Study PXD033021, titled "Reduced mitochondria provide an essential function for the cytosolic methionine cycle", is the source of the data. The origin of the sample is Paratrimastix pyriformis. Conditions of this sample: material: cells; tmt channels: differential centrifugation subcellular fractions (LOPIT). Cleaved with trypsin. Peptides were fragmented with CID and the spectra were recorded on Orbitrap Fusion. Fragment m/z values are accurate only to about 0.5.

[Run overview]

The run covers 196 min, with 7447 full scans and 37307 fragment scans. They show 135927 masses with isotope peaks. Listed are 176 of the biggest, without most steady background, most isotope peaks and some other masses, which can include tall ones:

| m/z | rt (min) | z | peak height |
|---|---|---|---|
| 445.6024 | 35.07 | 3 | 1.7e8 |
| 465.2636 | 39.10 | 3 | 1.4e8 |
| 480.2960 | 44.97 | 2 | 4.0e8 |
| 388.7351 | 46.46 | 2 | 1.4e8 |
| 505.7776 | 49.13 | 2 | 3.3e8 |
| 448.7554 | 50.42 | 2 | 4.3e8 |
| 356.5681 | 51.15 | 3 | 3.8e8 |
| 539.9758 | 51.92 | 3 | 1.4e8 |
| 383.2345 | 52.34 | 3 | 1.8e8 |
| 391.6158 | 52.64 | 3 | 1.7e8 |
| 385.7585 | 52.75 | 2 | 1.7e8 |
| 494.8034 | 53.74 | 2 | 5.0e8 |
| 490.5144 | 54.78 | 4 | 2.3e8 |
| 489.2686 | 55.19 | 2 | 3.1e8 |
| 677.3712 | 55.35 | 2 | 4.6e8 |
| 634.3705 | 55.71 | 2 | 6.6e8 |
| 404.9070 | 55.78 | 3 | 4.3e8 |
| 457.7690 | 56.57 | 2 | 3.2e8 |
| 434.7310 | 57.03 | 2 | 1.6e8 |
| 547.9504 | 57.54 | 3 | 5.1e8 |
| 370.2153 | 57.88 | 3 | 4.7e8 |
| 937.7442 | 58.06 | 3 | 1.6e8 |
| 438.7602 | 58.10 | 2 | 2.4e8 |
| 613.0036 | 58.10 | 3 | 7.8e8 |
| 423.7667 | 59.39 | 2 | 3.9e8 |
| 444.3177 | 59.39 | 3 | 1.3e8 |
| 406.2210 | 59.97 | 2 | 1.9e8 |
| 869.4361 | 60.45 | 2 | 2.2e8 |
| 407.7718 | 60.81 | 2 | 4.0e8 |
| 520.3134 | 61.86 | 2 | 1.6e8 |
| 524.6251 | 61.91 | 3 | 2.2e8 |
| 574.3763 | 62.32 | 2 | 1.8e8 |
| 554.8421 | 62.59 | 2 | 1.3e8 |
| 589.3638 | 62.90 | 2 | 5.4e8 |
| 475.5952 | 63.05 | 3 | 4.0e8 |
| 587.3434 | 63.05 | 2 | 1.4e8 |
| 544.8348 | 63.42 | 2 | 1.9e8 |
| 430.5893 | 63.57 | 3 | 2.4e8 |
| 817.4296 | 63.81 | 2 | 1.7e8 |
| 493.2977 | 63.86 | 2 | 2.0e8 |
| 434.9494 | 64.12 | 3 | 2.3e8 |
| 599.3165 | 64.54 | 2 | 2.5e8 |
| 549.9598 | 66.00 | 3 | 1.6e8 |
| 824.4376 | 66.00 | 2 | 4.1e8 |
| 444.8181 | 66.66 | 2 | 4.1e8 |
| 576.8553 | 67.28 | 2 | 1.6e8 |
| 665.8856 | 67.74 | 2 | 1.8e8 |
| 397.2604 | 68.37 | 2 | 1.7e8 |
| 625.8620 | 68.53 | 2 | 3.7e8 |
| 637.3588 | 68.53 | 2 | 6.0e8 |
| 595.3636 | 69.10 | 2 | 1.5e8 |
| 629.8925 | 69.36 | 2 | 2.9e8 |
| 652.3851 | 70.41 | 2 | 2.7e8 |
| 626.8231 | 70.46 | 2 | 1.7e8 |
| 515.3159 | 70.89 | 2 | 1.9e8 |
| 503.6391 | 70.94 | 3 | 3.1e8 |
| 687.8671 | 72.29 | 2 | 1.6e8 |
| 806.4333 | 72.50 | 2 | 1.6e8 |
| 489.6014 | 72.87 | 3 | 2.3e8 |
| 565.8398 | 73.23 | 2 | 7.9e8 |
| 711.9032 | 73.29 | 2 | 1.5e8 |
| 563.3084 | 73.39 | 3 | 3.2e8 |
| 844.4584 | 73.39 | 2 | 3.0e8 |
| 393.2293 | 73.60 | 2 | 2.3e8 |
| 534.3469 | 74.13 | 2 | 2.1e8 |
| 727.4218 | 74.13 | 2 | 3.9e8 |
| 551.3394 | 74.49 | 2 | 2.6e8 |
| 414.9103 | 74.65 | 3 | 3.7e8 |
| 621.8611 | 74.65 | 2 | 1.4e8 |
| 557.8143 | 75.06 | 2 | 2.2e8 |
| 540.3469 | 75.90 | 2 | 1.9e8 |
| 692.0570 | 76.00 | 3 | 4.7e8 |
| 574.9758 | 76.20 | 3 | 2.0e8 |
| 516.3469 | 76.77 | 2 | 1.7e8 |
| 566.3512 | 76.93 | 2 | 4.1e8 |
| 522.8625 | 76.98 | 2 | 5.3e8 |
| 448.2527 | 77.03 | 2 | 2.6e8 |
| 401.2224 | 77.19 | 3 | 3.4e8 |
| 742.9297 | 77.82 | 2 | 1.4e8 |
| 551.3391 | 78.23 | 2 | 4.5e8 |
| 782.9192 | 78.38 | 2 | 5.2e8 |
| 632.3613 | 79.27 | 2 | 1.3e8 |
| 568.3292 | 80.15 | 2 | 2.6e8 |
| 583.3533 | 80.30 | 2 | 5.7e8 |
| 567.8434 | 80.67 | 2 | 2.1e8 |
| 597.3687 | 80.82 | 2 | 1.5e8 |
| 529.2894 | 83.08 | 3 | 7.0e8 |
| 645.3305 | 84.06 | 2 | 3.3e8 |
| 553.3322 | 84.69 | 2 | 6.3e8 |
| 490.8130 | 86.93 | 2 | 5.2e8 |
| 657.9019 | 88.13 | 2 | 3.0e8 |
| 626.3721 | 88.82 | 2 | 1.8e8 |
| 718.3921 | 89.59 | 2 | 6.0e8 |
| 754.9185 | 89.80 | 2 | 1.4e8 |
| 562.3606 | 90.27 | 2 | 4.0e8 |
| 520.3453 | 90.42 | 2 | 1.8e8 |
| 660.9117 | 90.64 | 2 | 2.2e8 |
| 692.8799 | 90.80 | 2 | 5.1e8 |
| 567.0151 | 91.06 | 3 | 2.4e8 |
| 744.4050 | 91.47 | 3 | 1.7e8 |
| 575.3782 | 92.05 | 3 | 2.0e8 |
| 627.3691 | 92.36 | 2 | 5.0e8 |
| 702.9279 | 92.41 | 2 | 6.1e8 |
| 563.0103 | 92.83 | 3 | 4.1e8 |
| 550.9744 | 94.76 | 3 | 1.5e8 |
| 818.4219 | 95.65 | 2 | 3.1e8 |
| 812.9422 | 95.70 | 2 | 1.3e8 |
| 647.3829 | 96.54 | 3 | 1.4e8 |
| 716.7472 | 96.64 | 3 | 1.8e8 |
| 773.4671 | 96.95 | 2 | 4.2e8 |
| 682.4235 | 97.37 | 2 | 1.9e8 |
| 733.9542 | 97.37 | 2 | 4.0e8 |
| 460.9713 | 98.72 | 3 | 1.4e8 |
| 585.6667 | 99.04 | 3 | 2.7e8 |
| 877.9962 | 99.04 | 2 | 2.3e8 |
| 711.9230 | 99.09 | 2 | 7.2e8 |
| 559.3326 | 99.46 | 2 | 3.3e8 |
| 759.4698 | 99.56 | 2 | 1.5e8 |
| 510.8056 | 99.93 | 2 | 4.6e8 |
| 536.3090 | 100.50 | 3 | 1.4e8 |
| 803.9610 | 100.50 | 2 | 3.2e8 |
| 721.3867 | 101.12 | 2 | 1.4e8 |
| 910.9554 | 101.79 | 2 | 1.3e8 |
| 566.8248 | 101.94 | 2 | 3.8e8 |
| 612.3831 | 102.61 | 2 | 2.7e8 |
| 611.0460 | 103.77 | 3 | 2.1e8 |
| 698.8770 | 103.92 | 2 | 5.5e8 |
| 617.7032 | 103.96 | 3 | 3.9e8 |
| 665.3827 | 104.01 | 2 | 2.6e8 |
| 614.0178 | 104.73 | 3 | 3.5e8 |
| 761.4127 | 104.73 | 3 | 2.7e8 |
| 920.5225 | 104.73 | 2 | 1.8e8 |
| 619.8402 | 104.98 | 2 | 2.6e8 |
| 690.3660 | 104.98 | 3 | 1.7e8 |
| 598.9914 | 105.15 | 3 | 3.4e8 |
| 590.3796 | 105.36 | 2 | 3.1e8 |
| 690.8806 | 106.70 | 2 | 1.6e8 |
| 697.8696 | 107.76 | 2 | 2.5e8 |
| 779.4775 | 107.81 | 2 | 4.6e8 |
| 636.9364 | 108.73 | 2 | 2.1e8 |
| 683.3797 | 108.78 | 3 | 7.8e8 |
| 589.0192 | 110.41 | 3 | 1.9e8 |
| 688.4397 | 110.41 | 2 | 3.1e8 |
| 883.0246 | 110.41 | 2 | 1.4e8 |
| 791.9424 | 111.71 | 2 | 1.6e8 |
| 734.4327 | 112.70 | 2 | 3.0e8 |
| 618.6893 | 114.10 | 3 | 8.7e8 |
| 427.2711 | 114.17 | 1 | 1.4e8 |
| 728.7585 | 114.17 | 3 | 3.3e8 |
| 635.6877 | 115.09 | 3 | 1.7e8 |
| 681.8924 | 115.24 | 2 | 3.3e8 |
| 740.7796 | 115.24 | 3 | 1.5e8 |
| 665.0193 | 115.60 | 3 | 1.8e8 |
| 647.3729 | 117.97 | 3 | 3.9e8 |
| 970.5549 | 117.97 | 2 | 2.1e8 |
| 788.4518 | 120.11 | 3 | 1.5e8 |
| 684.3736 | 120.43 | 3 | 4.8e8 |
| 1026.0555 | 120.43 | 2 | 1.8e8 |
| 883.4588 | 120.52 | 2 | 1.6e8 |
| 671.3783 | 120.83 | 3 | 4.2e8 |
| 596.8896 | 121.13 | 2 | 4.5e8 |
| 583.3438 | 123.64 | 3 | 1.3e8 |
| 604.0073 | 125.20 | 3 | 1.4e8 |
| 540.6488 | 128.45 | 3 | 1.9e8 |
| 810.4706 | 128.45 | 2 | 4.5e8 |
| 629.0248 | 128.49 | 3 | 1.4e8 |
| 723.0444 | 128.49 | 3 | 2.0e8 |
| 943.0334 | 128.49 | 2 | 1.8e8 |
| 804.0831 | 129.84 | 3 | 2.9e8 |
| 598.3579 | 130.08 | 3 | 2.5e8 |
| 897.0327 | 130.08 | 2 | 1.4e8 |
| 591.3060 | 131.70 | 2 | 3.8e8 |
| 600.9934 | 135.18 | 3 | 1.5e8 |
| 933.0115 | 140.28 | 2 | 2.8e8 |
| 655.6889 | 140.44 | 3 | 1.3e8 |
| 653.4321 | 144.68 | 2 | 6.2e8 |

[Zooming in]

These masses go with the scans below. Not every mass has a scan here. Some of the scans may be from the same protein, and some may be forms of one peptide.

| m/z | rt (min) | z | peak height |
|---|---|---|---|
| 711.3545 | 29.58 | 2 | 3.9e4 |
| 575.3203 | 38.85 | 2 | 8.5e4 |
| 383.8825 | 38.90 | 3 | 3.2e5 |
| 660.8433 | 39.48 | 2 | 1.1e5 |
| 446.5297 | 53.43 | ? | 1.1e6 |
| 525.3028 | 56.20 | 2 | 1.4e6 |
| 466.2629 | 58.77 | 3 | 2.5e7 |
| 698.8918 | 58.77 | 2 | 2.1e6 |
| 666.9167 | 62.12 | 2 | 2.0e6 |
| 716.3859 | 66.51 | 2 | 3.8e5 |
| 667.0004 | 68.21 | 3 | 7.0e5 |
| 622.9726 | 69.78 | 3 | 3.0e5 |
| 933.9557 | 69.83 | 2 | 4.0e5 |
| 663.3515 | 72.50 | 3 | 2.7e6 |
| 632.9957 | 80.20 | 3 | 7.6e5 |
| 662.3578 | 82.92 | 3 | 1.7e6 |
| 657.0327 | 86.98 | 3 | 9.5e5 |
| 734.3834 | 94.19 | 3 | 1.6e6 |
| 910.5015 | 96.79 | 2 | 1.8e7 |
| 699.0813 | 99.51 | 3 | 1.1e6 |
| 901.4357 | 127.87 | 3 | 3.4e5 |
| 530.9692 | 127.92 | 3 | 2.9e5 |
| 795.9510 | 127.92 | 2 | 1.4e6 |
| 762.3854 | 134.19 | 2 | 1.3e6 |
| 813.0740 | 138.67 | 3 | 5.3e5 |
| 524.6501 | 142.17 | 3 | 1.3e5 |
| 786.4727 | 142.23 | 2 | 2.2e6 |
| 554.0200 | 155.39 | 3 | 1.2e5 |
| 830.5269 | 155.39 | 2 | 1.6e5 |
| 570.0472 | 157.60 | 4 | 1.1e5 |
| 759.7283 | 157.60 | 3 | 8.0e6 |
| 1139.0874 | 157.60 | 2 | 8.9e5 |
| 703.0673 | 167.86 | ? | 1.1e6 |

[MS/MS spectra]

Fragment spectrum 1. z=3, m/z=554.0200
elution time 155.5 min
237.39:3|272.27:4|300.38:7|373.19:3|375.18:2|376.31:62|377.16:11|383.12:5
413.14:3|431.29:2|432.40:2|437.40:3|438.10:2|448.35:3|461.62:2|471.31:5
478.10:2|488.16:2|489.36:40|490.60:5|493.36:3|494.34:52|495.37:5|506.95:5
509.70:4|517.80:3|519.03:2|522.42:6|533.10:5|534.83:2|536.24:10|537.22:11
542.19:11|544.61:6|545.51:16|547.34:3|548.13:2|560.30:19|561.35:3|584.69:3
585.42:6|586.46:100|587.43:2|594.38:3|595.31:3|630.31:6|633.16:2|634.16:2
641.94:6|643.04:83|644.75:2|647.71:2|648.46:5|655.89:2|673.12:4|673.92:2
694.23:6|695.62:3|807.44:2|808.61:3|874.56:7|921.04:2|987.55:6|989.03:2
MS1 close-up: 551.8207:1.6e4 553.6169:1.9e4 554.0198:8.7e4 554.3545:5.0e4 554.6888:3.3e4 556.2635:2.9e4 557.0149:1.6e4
Likeliest peptide: (+229.16)-FASLPELLALK(+229.16) (prob. 99%)
Fragment assignments: 376.31: y1, 448.35: b2, 489.36: y2, 494.34: b7++, 506.95: y7++, 542.19: b8-H2O++ or y3-H2O, 560.30: y3, 561.35: y3 M+1, 586.46: b9++, 643.04: b10++, 648.46: b4, 874.56: b6, 987.55: b7

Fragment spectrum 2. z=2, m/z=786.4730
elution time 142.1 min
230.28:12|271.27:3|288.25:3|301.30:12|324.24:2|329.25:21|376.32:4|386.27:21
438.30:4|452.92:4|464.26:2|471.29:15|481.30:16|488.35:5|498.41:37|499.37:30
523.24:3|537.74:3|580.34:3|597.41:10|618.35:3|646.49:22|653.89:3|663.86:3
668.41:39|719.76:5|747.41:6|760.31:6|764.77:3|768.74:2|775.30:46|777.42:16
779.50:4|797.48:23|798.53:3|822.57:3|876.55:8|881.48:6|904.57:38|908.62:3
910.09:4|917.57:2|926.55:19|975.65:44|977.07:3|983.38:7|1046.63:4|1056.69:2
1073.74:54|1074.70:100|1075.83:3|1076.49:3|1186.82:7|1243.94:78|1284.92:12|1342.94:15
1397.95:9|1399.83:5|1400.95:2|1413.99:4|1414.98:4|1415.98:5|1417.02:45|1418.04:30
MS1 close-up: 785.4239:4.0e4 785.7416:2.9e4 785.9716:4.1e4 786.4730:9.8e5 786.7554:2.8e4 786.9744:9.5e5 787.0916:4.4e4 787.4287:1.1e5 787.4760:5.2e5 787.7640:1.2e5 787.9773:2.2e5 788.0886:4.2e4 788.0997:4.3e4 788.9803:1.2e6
Likeliest peptide: (+229.16)-VGIFEEAVPILR (prob. 99%)
Fragment assignments: 271.27: y2-NH3, 288.25: y2, 301.30: a1, 329.25: b1, 386.27: b2, 471.29: a3, 481.30: b3-H2O or y4-NH3, 498.41: y4, 597.41: y5, 618.35: a4, 646.49: b4, 668.41: y6, 747.41: a5, 775.30: b5, 777.42: precursor-H2O++, 779.50: y7-H2O, 797.48: y7, 798.53: y7 M+1, 876.55: a6, 904.57: b6, 908.62: y8-H2O, 926.55: y8, 975.65: b7, 1046.63: a8, 1073.74: y9, 1074.70: b8, 1075.83: b8 M+1, 1186.82: y10, 1243.94: y11, 1284.92: b10, 1397.95: b11

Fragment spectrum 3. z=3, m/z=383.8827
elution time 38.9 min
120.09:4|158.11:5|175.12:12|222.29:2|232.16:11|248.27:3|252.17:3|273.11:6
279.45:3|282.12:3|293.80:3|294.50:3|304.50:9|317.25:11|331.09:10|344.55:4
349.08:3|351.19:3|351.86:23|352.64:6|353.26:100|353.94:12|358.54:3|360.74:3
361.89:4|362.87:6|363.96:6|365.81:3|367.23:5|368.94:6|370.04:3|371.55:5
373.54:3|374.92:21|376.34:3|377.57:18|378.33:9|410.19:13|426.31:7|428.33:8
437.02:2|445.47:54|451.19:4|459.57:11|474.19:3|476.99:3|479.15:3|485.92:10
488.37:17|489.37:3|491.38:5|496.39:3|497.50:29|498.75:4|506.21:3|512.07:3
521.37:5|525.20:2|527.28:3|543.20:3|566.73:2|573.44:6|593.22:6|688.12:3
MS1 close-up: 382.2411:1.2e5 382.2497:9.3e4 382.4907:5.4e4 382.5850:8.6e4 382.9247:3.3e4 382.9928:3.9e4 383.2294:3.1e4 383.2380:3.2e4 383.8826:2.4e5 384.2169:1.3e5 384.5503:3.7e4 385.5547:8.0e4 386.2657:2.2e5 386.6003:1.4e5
Likeliest peptide: (+229.16)-RGFDNVGR (prob. 99%)
Fragment assignments: 120.09: imm(F), 175.12: y1, 232.16: y2, 331.09: y3, 353.26: b4++, 410.19: b5++, 428.33: y4-NH3, 445.47: y4, 459.57: b6++, 488.37: b7++

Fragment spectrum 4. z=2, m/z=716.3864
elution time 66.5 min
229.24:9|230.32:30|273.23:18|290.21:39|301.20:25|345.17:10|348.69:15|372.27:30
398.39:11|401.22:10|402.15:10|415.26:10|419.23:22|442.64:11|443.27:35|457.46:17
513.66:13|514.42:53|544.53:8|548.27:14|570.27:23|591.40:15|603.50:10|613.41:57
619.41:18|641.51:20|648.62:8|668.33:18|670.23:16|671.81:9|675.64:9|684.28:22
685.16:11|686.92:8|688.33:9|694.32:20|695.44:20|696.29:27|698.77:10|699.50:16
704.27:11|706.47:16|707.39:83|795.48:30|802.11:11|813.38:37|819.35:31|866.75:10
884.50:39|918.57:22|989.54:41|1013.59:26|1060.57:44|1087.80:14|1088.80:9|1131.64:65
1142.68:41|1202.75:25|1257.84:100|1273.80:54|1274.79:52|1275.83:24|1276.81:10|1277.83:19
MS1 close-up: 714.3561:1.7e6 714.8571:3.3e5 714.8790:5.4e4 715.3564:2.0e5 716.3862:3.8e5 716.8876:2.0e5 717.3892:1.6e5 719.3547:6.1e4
Likeliest peptide: (+229.16)-AAAAVTVAEEDR (prob. 99%)
Fragment assignments: 273.23: a1, 290.21: y2, 301.20: b1, 372.27: b2, 401.22: y3-H2O or y7-H2O++, 402.15: y3-NH3, 415.26: a3, 419.23: y3, 443.27: b3, 514.42: b4, 548.27: y4, 613.41: b5, 619.41: y5, 707.39: precursor-H2O++, 795.48: b7-H2O, 819.35: y7, 884.50: b8, 918.57: y8, 989.54: y9, 1013.59: b9, 1060.57: y10, 1131.64: y11, 1142.68: b10

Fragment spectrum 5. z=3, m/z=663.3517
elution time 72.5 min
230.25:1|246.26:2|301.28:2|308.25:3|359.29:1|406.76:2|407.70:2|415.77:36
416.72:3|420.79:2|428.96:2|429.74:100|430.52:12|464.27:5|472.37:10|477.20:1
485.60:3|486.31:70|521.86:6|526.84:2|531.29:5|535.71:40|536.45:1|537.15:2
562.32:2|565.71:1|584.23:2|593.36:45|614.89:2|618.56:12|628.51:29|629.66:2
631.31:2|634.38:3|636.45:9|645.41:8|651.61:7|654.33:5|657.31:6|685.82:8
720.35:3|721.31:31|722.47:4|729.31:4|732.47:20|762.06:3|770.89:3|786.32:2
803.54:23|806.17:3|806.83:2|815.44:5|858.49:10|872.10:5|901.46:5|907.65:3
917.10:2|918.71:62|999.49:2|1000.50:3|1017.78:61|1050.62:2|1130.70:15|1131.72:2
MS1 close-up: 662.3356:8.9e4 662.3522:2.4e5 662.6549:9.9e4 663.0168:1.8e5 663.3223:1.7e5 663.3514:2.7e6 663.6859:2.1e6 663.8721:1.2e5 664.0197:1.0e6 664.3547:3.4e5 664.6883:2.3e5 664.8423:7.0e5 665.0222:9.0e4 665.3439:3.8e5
Likeliest peptide: (+229.16)-AYAEGHLVDANSTAIAR (prob. 99%)
Fragment assignments: 301.28: b1, 429.74: b6++, 464.27: b2, 486.31: b7++, 531.29: y5, 535.71: b8++, 593.36: b9++, 618.56: y6, 634.38: y12++, 636.45: a4, 685.82: b11++, 721.31: b5, 722.47: b5 M+1, 732.47: y7, 803.54: y8, 815.44: b14++, 858.49: b6, 872.10: b15++, 907.65: b16++, 918.71: y9, 1017.78: y10, 1130.70: y11, 1131.72: y11 M+1

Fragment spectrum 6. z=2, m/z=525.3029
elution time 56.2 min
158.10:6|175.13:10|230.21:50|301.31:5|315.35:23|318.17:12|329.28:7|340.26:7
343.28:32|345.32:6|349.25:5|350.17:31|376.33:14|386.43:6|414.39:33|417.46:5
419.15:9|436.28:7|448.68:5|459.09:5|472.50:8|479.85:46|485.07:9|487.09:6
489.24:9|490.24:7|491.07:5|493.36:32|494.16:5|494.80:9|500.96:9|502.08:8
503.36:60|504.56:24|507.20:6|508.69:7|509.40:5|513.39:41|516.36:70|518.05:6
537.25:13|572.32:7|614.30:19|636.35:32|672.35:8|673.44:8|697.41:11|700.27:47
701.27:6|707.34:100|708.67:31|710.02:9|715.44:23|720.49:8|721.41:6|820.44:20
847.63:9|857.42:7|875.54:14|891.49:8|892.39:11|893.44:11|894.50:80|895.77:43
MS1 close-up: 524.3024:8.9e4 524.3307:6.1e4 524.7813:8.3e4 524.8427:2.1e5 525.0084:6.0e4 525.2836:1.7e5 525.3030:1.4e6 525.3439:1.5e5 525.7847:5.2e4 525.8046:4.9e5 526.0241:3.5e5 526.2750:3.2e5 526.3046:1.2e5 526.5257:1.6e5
Likeliest peptide: (+229.16)-IAVTTC(+57.02)R (prob. 90%)
Fragment assignments: 158.10: y1-NH3, 175.13: y1, 315.35: a1, 318.17: y2-NH3, 343.28: b1, 386.43: a2, 414.39: b2, 419.15: y3-NH3, 436.28: y3, 513.39: b3, 516.36: precursor-H2O++, 537.25: y4, 614.30: b4, 636.35: y5, 697.41: b5-H2O, 707.34: y6, 715.44: b5, 857.42: b6-H2O, 875.54: b6

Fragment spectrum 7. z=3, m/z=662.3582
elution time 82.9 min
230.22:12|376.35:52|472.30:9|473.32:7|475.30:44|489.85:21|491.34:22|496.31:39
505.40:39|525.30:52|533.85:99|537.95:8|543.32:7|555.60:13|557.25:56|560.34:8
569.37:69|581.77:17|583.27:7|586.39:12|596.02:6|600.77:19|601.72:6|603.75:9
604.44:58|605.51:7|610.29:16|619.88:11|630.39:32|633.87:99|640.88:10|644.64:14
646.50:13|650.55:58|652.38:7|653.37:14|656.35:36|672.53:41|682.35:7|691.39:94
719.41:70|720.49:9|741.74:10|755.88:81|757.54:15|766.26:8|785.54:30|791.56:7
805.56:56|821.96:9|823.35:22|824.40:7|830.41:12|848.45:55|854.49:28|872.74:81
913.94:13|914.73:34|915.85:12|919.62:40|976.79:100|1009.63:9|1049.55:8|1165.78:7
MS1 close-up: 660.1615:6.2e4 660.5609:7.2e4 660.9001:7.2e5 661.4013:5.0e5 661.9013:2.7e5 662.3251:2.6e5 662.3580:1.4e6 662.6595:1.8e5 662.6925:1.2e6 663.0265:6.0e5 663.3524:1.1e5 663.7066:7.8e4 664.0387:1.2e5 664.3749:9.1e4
Likeliest peptide: (+229.16)-LEAELSHGAEDEVK(+229.16) (prob. 99%)
Fragment assignments: 376.35: y1, 472.30: b2, 475.30: y2, 505.40: b7++ or y12+++, 533.85: b8++, 543.32: b3, 557.25: y8++, 560.34: b9-H2O++, 569.37: b9++, 586.39: y3-H2O, 600.77: y9++, 604.44: y3, 605.51: y3 M+1, 633.87: b10++, 656.35: precursor-H2O+++, 672.53: b4, 682.35: b11-H2O++, 691.39: b11++, 719.41: y4, 720.49: y4 M+1, 755.88: b12++, 757.54: y12++ or a5, 785.54: b5, 805.56: b13++, 821.96: y13++, 848.45: y5, 854.49: b6-H2O, 872.74: b6, 919.62: y6, 976.79: y7, 1009.63: b7

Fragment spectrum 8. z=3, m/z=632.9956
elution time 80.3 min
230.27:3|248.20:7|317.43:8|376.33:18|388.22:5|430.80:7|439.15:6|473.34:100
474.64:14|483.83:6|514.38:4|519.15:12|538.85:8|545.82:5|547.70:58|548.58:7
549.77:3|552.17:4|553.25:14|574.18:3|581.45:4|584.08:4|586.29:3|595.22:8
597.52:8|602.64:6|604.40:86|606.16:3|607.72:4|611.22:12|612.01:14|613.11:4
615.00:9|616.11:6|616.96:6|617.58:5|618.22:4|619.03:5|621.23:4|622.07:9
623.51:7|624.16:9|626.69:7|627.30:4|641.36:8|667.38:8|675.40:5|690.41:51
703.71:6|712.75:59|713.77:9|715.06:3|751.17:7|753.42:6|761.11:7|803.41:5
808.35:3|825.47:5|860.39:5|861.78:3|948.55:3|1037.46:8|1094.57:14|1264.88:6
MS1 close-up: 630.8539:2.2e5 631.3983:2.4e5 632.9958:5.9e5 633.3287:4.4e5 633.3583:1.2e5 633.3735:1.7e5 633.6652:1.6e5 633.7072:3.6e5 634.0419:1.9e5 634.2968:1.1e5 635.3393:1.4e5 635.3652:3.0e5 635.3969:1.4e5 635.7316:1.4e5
Likeliest peptide: (+229.16)-YC(+57.02)PTGSAAGLGC(+57.02)PK(+229.16) (prob. 99%)
Fragment assignments: 376.33: y1, 430.80: y6++, 473.34: y2, 474.64: b7-H2O++, 483.83: b7++, 519.15: b8++, 547.70: b9++, 553.25: b2, 595.22: b10-H2O++, 604.40: b10++, 624.16: y11++ or b11-H2O++, 690.41: y4, 712.75: b12++, 803.41: y5, 808.35: b5, 1037.46: b8, 1094.57: b9

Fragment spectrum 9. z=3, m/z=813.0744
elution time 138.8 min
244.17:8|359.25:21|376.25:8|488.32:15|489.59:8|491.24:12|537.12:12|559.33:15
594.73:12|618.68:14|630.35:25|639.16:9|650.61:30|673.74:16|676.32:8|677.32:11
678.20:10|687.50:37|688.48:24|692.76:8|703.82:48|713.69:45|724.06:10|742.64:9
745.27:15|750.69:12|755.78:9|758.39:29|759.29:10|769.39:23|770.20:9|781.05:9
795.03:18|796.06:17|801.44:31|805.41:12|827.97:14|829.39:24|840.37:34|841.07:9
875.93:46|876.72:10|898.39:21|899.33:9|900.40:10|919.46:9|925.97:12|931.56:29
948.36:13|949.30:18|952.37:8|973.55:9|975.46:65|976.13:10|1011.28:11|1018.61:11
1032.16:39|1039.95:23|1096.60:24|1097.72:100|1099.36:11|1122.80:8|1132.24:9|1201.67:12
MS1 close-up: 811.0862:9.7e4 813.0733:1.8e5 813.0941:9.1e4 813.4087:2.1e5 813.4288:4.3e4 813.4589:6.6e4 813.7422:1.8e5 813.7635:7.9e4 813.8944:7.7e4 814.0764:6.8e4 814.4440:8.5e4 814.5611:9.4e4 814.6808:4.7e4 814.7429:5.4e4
Likeliest peptide: (+229.16)-EC(+57.02)LLWSSTAEMAAAQAEIAR (prob. 99%)
Fragment assignments: 359.25: y3 or b1, 488.32: y4, 491.24: a2, 559.33: y5, 687.50: y6, 703.82: b10++, 758.39: y7, 759.29: y7 M+1, 769.39: b11++, 829.39: y8, 840.37: b13++, 875.93: b14++, 900.40: y9, 931.56: b5, 975.46: b16++, 1018.61: b6, 1039.95: y19++ or b17++, 1096.60: b18++, 1132.24: b19++

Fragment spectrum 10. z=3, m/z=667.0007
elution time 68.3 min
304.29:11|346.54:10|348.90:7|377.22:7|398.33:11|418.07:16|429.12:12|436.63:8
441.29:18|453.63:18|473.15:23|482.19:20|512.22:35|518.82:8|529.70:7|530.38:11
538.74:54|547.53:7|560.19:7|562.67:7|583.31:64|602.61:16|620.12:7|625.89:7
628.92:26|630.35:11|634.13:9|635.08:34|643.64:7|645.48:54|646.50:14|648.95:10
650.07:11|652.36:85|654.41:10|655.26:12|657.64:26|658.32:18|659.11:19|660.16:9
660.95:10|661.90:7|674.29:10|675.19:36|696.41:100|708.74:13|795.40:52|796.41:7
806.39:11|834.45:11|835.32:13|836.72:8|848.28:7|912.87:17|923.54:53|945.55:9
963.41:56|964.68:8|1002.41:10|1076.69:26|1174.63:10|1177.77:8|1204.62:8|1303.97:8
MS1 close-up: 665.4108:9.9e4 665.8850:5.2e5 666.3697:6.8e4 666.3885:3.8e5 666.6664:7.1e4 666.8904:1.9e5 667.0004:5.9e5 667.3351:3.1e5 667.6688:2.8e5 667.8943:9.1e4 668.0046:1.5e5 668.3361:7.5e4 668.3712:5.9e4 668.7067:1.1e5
Likeliest peptide: (+229.16)-DQSDC(+57.02)QLQVIAAHER (prob. 99%)
Fragment assignments: 304.29: y2, 346.54: y9+++, 348.90: y6++, 398.33: y7++, 441.29: y3, 512.22: y4, 518.82: y9++, 529.70: b7-H2O++, 538.74: b7++, 560.19: b3, 583.31: y5, 652.36: b9++, 658.32: b4-NH3, 660.95: precursor-H2O+++, 675.19: b4, 696.41: y6, 708.74: b10++, 795.40: y7, 796.41: y7 M+1, 835.32: b5, 848.28: b13++, 912.87: b14++, 923.54: y8, 963.41: b6, 1204.62: b8

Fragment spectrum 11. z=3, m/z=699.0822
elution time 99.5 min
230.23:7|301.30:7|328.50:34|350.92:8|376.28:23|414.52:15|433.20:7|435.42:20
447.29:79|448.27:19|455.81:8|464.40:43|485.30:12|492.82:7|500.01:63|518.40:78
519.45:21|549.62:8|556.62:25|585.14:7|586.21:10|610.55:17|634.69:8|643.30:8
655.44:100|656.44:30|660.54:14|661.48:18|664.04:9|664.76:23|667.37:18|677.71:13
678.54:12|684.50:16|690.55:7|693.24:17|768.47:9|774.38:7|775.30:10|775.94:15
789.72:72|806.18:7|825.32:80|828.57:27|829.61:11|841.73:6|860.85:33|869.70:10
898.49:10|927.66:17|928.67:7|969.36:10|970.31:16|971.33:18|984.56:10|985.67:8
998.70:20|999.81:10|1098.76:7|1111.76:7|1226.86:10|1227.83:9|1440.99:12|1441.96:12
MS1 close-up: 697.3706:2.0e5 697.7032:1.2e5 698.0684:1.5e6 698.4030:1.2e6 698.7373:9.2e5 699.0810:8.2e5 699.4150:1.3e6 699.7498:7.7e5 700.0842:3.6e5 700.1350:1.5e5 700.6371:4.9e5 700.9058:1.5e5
Likeliest peptide: (+229.16)-AIATGGQVALDTLHAAK(+229.16) (prob. 99%)
Fragment assignments: 301.30: b1, 328.50: y4++, 350.92: b6++, 376.28: y1, 414.52: b2, 435.42: y6++, 447.29: y2, 448.27: y2 M+1, 464.40: b8++, 485.30: b3, 492.82: y7++, 500.01: b9++, 518.40: y3, 519.45: y3 M+1, 549.62: y8++, 556.62: b10++, 585.14: y9++, 634.69: y10++, 643.30: b5, 655.44: y4, 656.44: y4 M+1, 664.76: b12++, 693.24: precursor-H2O+++, 768.47: y5, 789.72: b14++, 806.18: y14++, 825.32: b15++, 828.57: b7, 829.61: b7 M+1, 841.73: y15++, 860.85: b16++, 869.70: y6, 898.49: y16++, 927.66: b8, 928.67: b8 M+1, 984.56: y7, 985.67: y7 M+1, 998.70: b9, 999.81: b9 M+1, 1111.76: b10, 1226.86: b11, 1227.83: b11 M+1, 1440.99: b13, 1441.96: b13 M+1

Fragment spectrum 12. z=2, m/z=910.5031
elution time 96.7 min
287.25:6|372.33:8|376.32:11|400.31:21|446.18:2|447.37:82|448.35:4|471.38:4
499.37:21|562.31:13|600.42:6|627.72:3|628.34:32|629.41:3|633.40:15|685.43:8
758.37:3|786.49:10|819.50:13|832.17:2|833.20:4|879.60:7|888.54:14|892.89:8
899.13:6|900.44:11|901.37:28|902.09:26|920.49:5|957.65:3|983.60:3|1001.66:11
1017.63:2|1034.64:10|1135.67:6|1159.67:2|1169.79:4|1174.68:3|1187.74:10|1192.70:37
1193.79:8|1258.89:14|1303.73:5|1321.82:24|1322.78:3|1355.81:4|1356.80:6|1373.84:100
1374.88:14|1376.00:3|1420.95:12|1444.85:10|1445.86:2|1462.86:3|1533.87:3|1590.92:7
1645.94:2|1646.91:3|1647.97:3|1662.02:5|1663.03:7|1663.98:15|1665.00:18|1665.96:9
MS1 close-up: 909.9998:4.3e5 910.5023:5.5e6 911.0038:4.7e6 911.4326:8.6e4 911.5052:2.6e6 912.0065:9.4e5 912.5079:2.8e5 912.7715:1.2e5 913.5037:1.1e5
Likeliest peptide: (+229.16)-GLVEGTNTWADAK(+229.16) (prob. 99%)
Fragment assignments: 287.25: b1, 372.33: a2, 376.32: y1, 400.31: b2, 447.37: y2, 448.35: y2 M+1, 471.38: a3, 499.37: b3, 562.31: y3, 600.42: a4, 628.34: b4, 629.41: b4 M+1, 633.40: y4, 685.43: b5, 786.49: b6, 819.50: y5, 900.44: b7, 901.37: precursor-H2O++, 920.49: y6, 983.60: b8-H2O, 1001.66: b8, 1017.63: y7-NH3, 1034.64: y7, 1135.67: y8, 1159.67: a9, 1169.79: b9-H2O, 1174.68: y9-H2O, 1187.74: b9, 1192.70: y9, 1193.79: y9 M+1, 1258.89: b10, 1303.73: y10-H2O, 1321.82: y10, 1322.78: y10 M+1, 1355.81: b11-H2O, 1356.80: b11-NH3, 1373.84: b11, 1374.88: b11 M+1, 1420.95: y11, 1444.85: b12, 1445.86: b12 M+1, 1533.87: y12

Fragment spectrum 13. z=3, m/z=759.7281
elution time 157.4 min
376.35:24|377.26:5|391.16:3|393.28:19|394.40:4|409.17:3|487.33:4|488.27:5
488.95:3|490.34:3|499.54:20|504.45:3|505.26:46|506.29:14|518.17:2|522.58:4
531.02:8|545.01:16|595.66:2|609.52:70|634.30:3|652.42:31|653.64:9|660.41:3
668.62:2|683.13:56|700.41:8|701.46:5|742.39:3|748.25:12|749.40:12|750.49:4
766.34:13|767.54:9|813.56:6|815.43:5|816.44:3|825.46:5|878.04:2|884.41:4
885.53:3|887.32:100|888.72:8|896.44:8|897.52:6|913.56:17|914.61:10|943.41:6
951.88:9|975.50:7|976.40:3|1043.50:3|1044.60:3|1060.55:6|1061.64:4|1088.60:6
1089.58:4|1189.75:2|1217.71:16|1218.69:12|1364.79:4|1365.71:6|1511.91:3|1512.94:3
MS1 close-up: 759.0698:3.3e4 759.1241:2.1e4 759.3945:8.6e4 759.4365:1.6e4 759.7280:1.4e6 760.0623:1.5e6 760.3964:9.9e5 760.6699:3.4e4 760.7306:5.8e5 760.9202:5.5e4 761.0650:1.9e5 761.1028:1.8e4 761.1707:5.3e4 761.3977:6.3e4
Likeliest peptide: (+229.16)-YPPIDC(+57.02)LEFFNFEK(+229.16) (prob. 99%)
Fragment assignments: 376.35: y1, 377.26: y1 M+1, 393.28: b1, 394.40: b1 M+1, 487.33: y2-H2O, 490.34: b2, 505.26: y2, 506.29: y2 M+1, 531.02: y6++, 545.01: b7++, 609.52: b8++, 652.42: y3, 683.13: b9++, 700.41: b4, 701.46: b4 M+1, 749.40: y4-NH3, 750.49: y4-NH3 M+1, 766.34: y4, 813.56: b11++, 815.43: b5, 816.44: b5 M+1, 878.04: b12-H2O++, 887.32: b12++, 896.44: y5-NH3, 913.56: y5, 914.61: y5 M+1, 951.88: b13++, 975.50: b6, 976.40: b6 M+1, 1060.55: y6, 1061.64: y6 M+1, 1088.60: b7, 1089.58: b7 M+1, 1189.75: y7, 1217.71: b8, 1218.69: b8 M+1, 1364.79: b9, 1511.91: b10, 1512.94: b10 M+1

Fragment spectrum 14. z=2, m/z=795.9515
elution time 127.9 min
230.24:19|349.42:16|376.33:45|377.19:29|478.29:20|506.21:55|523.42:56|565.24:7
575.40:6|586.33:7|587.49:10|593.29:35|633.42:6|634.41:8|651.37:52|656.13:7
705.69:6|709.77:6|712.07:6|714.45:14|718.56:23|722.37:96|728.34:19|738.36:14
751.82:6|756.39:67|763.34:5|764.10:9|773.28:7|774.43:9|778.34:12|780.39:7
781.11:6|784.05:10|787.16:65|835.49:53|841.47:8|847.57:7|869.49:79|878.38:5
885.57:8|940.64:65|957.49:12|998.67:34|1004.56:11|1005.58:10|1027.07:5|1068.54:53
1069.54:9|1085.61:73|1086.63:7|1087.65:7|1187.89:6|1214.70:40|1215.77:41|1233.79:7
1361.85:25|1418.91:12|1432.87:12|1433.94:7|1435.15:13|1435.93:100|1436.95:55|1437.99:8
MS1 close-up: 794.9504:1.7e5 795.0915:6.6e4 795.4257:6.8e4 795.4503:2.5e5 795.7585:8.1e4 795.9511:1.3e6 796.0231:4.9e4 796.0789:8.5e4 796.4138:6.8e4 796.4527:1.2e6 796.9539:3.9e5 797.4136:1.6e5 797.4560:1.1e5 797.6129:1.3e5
Likeliest peptide: (+229.16)-FESYLAQFK(+229.16) (prob. 99%)
Fragment assignments: 376.33: y1, 377.19: b1, 478.29: a2, 506.21: b2, 523.42: y2, 565.24: a3, 575.40: b3-H2O, 593.29: b3, 633.42: y3-H2O, 634.41: y3-NH3, 651.37: y3, 722.37: y4, 728.34: a4, 738.36: b4-H2O, 756.39: b4, 787.16: precursor-H2O++, 835.49: y5, 841.47: a5, 869.49: b5, 940.64: b6, 998.67: y6, 1068.54: b7, 1069.54: b7 M+1, 1085.61: y7, 1086.63: y7 M+1, 1214.70: y8, 1215.77: b8

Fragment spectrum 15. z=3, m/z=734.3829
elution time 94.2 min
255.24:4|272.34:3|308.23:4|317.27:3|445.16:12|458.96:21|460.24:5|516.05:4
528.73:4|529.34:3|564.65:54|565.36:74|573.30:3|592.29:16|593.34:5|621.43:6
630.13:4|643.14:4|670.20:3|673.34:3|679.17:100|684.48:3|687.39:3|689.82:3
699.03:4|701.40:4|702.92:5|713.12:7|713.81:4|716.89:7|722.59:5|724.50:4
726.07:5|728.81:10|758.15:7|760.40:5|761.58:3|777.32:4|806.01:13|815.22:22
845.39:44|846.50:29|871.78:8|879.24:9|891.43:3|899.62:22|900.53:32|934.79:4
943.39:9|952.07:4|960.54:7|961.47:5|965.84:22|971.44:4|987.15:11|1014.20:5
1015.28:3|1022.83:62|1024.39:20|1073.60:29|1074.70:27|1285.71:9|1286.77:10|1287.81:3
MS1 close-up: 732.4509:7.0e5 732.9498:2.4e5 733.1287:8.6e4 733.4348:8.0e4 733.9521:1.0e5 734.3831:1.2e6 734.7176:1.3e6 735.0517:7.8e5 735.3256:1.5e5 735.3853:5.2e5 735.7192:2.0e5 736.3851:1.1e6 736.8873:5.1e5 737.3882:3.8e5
Likeliest peptide: (+229.16)-SQFPARPDIDSANIGMPR (prob. 99%)
Fragment assignments: 255.24: y2-NH3, 272.34: y2, 317.27: b1, 445.16: b2, 458.96: b6++, 460.24: y4, 573.30: y5, 592.29: b3, 593.34: b3 M+1, 621.43: b9++, 679.17: b10++, 687.39: y6, 722.59: b11++, 728.81: precursor-H2O+++, 760.40: b5, 761.58: b5 M+1, 815.22: b13++, 845.39: y8, 846.50: y8 M+1, 879.24: y16++, 899.62: b6-NH3 or b15++, 943.39: y17++ or y9-NH3, 960.54: y9, 961.47: y9 M+1, 965.84: b16++, 1014.20: b17++, 1073.60: y10, 1285.71: y12

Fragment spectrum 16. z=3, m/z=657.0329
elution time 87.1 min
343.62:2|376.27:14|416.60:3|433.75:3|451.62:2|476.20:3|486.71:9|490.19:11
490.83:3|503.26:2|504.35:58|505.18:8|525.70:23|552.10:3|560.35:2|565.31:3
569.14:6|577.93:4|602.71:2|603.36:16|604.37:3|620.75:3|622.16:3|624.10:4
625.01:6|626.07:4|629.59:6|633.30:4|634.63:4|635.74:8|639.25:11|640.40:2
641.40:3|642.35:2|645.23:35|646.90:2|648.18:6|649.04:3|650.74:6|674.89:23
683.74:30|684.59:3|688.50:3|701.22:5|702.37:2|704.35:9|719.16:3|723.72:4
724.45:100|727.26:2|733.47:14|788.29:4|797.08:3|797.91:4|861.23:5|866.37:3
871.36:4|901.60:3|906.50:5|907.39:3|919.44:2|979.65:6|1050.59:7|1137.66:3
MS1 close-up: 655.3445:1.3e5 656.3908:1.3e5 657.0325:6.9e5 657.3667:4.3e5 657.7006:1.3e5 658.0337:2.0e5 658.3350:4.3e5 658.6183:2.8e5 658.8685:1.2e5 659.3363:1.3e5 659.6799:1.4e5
Likeliest peptide: (+229.16)-STM(+15.99)GPFIASQTVQK(+229.16) (prob. 99%)
Fragment assignments: 376.27: y1, 486.71: y7-H2O++, 490.19: b7++, 504.35: y2, 505.18: y2 M+1, 525.70: b8++, 565.31: b3, 603.36: y3, 633.30: b10++, 674.89: y10++ or b11-H2O++, 683.74: b11++, 704.35: y4, 724.45: b12-H2O++, 733.47: b12++, 866.37: b6, 979.65: b7, 1050.59: b8, 1137.66: b9

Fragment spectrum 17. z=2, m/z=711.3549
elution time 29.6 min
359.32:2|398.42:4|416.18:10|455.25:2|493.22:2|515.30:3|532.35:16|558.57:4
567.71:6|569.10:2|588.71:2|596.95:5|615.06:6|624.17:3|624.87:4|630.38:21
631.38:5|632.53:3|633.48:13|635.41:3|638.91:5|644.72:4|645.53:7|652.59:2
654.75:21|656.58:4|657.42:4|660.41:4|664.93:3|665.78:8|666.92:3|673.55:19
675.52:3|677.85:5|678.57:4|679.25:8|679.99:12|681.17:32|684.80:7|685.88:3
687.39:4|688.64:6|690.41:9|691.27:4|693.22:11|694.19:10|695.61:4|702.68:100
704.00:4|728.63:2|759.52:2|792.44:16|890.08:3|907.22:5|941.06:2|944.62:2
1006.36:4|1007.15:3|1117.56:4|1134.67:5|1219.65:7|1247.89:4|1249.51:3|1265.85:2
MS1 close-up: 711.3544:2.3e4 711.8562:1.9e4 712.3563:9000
Likeliest peptide: (+229.16)-ERDSC(+57.02)EQIR (prob. 65%); alternatively anything else (prob. 35%)
Fragment assignments: 416.18: y3, 515.30: b2, 532.35: y8++, 630.38: b3, 631.38: b3 M+1, 687.39: y5-H2O, 702.68: precursor-H2O++, 792.44: y6, 1006.36: b6, 1117.56: b7-NH3, 1134.67: b7

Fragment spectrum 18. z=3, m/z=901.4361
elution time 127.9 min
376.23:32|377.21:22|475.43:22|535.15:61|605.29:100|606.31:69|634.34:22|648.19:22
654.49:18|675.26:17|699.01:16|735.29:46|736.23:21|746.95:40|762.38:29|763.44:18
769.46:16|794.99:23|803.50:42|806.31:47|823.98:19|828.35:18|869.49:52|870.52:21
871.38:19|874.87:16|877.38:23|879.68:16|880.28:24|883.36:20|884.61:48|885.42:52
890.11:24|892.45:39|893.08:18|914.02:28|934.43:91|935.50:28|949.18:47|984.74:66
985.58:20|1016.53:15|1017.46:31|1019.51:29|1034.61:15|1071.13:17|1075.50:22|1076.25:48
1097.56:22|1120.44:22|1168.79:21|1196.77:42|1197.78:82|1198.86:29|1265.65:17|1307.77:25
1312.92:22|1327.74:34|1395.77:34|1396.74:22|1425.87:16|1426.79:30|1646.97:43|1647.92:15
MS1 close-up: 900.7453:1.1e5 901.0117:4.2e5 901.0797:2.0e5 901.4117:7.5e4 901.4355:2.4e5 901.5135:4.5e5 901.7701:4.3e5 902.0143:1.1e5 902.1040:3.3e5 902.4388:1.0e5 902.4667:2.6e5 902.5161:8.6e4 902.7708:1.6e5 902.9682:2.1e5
Likeliest peptide: (+229.16)-QFPC(+57.02)PSATYNPLYGAASLEAC(+57.02)R (prob. 90%)
Fragment assignments: 535.15: y4, 648.19: y5, 654.49: y12++, 735.29: y6, 736.23: y6 M+1, 746.95: b11++, 762.38: b4, 763.44: b4 M+1, 803.50: b12++, 806.31: y7, 877.38: y8, 885.42: b13++, 934.43: y9, 935.50: y9 M+1, 949.18: b15++, 984.74: b16++, 1017.46: b7, 1075.50: b18-H2O++, 1097.56: y10, 1395.77: b10, 1396.74: b10 M+1

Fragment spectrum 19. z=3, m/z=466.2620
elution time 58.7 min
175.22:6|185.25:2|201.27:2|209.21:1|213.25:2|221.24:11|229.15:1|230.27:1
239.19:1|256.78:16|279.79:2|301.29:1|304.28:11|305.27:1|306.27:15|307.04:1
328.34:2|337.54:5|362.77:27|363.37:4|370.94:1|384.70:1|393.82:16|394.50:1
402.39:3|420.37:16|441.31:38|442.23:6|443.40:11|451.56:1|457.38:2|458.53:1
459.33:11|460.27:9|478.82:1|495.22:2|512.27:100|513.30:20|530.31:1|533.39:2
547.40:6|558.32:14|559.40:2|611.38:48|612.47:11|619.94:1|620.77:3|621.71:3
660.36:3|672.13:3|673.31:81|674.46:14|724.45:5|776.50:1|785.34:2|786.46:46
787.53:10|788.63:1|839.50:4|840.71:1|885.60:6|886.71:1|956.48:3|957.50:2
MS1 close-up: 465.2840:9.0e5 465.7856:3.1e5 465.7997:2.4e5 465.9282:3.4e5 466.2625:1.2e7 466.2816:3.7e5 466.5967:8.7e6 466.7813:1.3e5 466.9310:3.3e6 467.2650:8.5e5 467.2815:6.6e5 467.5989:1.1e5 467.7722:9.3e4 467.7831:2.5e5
Likeliest peptide: (+229.16)-ATGVDLVAHER (prob. 99%)
Fragment assignments: 175.22: y1, 221.24: y3++, 256.78: y4++, 304.28: y2, 306.27: y5++, 362.77: y6++, 393.82: b6++, 402.39: b2, 420.37: y7++, 441.31: y3, 442.23: y3 M+1, 443.40: b7++, 459.33: b3, 512.27: y4, 513.30: y4 M+1, 547.40: b9++, 558.32: b4, 559.40: b4 M+1, 611.38: y5, 612.47: y5 M+1, 673.31: b5, 674.46: b5 M+1, 724.45: y6, 786.46: b6, 787.53: b6 M+1, 839.50: y7, 885.60: b7, 886.71: b7 M+1, 956.48: b8, 957.50: b8 M+1

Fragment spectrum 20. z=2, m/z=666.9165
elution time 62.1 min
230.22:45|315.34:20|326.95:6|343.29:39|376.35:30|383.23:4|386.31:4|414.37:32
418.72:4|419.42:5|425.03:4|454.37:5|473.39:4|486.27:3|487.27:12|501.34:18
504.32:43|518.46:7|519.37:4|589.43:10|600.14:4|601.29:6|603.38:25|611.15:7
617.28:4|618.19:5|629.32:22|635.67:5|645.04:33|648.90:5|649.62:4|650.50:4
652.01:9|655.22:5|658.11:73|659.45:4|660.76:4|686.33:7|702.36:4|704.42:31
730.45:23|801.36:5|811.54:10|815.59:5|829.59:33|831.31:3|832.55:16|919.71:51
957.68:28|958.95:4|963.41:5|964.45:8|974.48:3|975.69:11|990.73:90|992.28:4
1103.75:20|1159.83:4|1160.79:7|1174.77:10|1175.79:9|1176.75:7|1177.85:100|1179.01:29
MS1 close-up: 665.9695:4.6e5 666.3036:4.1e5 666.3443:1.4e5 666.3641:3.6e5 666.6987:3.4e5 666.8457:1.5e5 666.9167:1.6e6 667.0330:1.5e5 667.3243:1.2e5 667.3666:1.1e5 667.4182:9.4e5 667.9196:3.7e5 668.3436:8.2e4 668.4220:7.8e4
Compared with scan 16, this peptide measures about 636.26 Da lighter. The peaks in common include that scan's y1, y2, y3 and y4. Moved by the same mass: scan 16's b7 to 343.29 (b1 here), b8 to 414.37 (b2 here), b9 to 501.34 (b3 here).
Likeliest peptide: (+229.16)-IASQTVQK(+229.16) (prob. 99%)
Fragment assignments: 315.34: a1, 343.29: b1, 376.35: y1, 386.31: a2, 414.37: b2, 473.39: a3, 486.27: y2-H2O, 501.34: b3, 504.32: y2, 603.38: y3, 629.32: b4, 658.11: precursor-H2O++, 686.33: y4-H2O, 704.42: y4, 730.45: b5, 811.54: b6-H2O, 815.59: y5-NH3, 829.59: b6, 832.55: y5, 919.71: y6, 957.68: b7, 990.73: y7

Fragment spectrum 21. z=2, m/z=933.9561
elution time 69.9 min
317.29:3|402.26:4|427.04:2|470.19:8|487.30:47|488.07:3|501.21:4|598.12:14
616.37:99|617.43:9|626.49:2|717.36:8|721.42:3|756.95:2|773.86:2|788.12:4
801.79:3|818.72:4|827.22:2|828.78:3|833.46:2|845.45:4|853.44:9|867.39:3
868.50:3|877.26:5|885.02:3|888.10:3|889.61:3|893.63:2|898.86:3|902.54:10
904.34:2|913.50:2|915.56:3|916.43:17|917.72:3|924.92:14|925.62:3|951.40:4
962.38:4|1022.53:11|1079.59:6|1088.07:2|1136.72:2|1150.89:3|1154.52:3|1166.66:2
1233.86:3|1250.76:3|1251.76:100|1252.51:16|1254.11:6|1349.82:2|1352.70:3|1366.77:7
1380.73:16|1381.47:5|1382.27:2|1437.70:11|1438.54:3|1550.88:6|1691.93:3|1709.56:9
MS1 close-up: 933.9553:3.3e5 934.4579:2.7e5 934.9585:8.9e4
Likeliest peptide: (+229.16)-SIADTQAYGDEPGASR (prob. 99%)
Fragment assignments: 317.29: b1, 402.26: a2, 470.19: y5-NH3, 487.30: y5, 501.21: b3, 598.12: b4-H2O or y6-H2O, 616.37: y6 or b4, 717.36: b5, 845.45: b6, 916.43: b7, 924.92: precursor-H2O++, 951.40: y9, 1022.53: y10, 1079.59: b8, 1136.72: b9, 1251.76: y12 or b10, 1352.70: a11, 1366.77: y13, 1380.73: b11, 1437.70: y14, 1438.54: y14 M+1, 1550.88: y15

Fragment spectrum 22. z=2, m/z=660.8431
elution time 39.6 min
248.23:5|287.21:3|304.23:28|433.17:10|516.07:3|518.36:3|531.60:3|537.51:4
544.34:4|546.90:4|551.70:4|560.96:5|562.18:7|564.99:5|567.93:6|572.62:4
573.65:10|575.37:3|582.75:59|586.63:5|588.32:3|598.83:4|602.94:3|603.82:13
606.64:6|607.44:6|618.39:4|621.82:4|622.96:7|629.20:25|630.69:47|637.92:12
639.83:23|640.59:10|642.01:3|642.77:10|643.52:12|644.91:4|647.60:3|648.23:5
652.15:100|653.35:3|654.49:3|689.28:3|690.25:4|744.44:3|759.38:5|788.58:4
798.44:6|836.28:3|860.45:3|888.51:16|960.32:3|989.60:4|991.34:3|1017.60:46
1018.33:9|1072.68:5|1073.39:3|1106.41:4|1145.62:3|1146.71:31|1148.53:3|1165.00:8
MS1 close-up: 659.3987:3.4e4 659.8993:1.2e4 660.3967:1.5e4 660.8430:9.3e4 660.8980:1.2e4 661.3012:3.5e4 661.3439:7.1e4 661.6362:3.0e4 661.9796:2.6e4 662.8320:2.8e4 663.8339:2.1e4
Likeliest peptide: (+229.16)-MIREEEER (prob. 60%); alternatively anything else (prob. 40%)
Fragment assignments: 287.21: y2-NH3, 304.23: y2, 433.17: y3, 544.34: y4-H2O, 562.18: y4, 630.69: b3, 652.15: precursor-H2O++, 759.38: b4, 888.51: b5, 989.60: a6, 1017.60: b6, 1146.71: b7

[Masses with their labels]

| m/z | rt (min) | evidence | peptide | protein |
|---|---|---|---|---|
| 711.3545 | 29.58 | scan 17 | (+229.16)-ERDSC(+57.02)EQIR (uncertain) | Glycine--tRNA ligase 1 (A0ABQ8UJW9), if the peptide is right |
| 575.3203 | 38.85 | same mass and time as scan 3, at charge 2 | (+229.16)-RGFDNVGR | Dead deah box helicase (A0ABQ8UQE9) |
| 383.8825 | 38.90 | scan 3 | (+229.16)-RGFDNVGR | Dead deah box helicase (A0ABQ8UQE9) |
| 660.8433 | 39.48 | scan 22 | (+229.16)-MIREEEER (uncertain) | Myosin-2 heavy chain (A0ABQ8UV24), if the peptide is right |
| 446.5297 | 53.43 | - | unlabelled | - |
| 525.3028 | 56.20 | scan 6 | (+229.16)-IAVTTC(+57.02)R | Dead deah box helicase (A0ABQ8UQE9) |
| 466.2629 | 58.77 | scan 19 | (+229.16)-ATGVDLVAHER | Glycine--tRNA ligase 1 (A0ABQ8UJW9) |
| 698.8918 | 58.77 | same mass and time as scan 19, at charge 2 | (+229.16)-ATGVDLVAHER | Glycine--tRNA ligase 1 (A0ABQ8UJW9) |
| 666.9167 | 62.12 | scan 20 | (+229.16)-IASQTVQK(+229.16) | Proteasome subunit beta (A0ABQ8URA7) |
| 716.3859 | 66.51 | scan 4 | (+229.16)-AAAAVTVAEEDR | Myosin-2 heavy chain (A0ABQ8UV24) |
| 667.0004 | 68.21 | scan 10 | (+229.16)-DQSDC(+57.02)QLQVIAAHER | Myosin-2 heavy chain (A0ABQ8UV24) |
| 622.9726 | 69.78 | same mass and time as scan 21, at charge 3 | (+229.16)-SIADTQAYGDEPGASR | Myosin-2 heavy chain (A0ABQ8UV24) |
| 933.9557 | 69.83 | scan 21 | (+229.16)-SIADTQAYGDEPGASR | Myosin-2 heavy chain (A0ABQ8UV24) |
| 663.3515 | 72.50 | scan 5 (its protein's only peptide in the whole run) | (+229.16)-AYAEGHLVDANSTAIAR | Serine/threonine-protein kinase EDR1 (A0ABQ8UST4) (rests on one peptide) |
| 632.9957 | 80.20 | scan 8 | (+229.16)-YC(+57.02)PTGSAAGLGC(+57.02)PK(+229.16) | Myosin-2 heavy chain (A0ABQ8UV24) |
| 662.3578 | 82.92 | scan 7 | (+229.16)-LEAELSHGAEDEVK(+229.16) | Myosin-2 heavy chain (A0ABQ8UV24) |
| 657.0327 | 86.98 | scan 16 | (+229.16)-STM(+15.99)GPFIASQTVQK(+229.16) | Proteasome subunit beta (A0ABQ8URA7) |
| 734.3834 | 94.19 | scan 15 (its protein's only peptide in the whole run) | (+229.16)-SQFPARPDIDSANIGMPR | Uncharacterized protein (A0ABQ8UT48) (rests on one peptide) |
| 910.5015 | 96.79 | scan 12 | (+229.16)-GLVEGTNTWADAK(+229.16) | Glycine--tRNA ligase 1 (A0ABQ8UJW9) |
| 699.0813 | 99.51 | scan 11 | (+229.16)-AIATGGQVALDTLHAAK(+229.16) | Dead deah box helicase (A0ABQ8UQE9) |
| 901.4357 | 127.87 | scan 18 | (+229.16)-QFPC(+57.02)PSATYNPLYGAASLEAC(+57.02)R | Myosin-2 heavy chain (A0ABQ8UV24) |
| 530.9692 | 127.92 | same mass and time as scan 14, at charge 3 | (+229.16)-FESYLAQFK(+229.16) | Dead deah box helicase (A0ABQ8UQE9) |
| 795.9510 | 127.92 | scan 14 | (+229.16)-FESYLAQFK(+229.16) | Dead deah box helicase (A0ABQ8UQE9) |
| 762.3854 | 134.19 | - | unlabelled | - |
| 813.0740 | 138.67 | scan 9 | (+229.16)-EC(+57.02)LLWSSTAEMAAAQAEIAR | Dead deah box helicase (A0ABQ8UQE9) |
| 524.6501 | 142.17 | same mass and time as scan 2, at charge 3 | (+229.16)-VGIFEEAVPILR | Dead deah box helicase (A0ABQ8UQE9) |
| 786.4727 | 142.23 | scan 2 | (+229.16)-VGIFEEAVPILR | Dead deah box helicase (A0ABQ8UQE9) |
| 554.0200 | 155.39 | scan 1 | (+229.16)-FASLPELLALK(+229.16) | Dead deah box helicase (A0ABQ8UQE9) |
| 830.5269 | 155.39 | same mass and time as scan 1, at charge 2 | (+229.16)-FASLPELLALK(+229.16) | Dead deah box helicase (A0ABQ8UQE9) |
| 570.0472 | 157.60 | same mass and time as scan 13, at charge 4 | (+229.16)-YPPIDC(+57.02)LEFFNFEK(+229.16) | Proteasome subunit beta (A0ABQ8URA7) |
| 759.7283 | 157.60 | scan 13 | (+229.16)-YPPIDC(+57.02)LEFFNFEK(+229.16) | Proteasome subunit beta (A0ABQ8URA7) |
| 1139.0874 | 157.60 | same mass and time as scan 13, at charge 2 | (+229.16)-YPPIDC(+57.02)LEFFNFEK(+229.16) | Proteasome subunit beta (A0ABQ8URA7) |
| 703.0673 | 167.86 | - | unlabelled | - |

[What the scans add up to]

- Scans 1, 2, 3, 6, 9, 11 and 14: 7 peptides of Dead deah box helicase (PAPYR_3135, A0ABQ8UQE9). These scans cover residues 1164-1180, 1384-1392, 1900-1911, 2216-2222, 2622-2641, 2732-2739 and 2993-3003 of its 3163 residues.
- Scans 4, 7, 8, 10, 18 and 21: 6 peptides of Myosin-2 heavy chain (PAPYR_185, A0ABQ8UV24). These scans cover residues 330-345, 1826-1847, 4228-4241, 5506-5520, 6298-6309 and 7046-7059 of its 8148 residues. Scan 22 may belong here too.
- Scans 12 and 19: 2 peptides of Glycine--tRNA ligase 1 (PAPYR_6672, A0ABQ8UJW9). These scans cover residues 177-187 and 448-460 of its 473 residues. Scan 17 may belong here too.
- Scans 13, 16 and 20: 3 peptides of Proteasome subunit beta (PAPYR_3641, A0ABQ8URA7). These scans cover residues 45-58 and 212-225 of its 279 residues.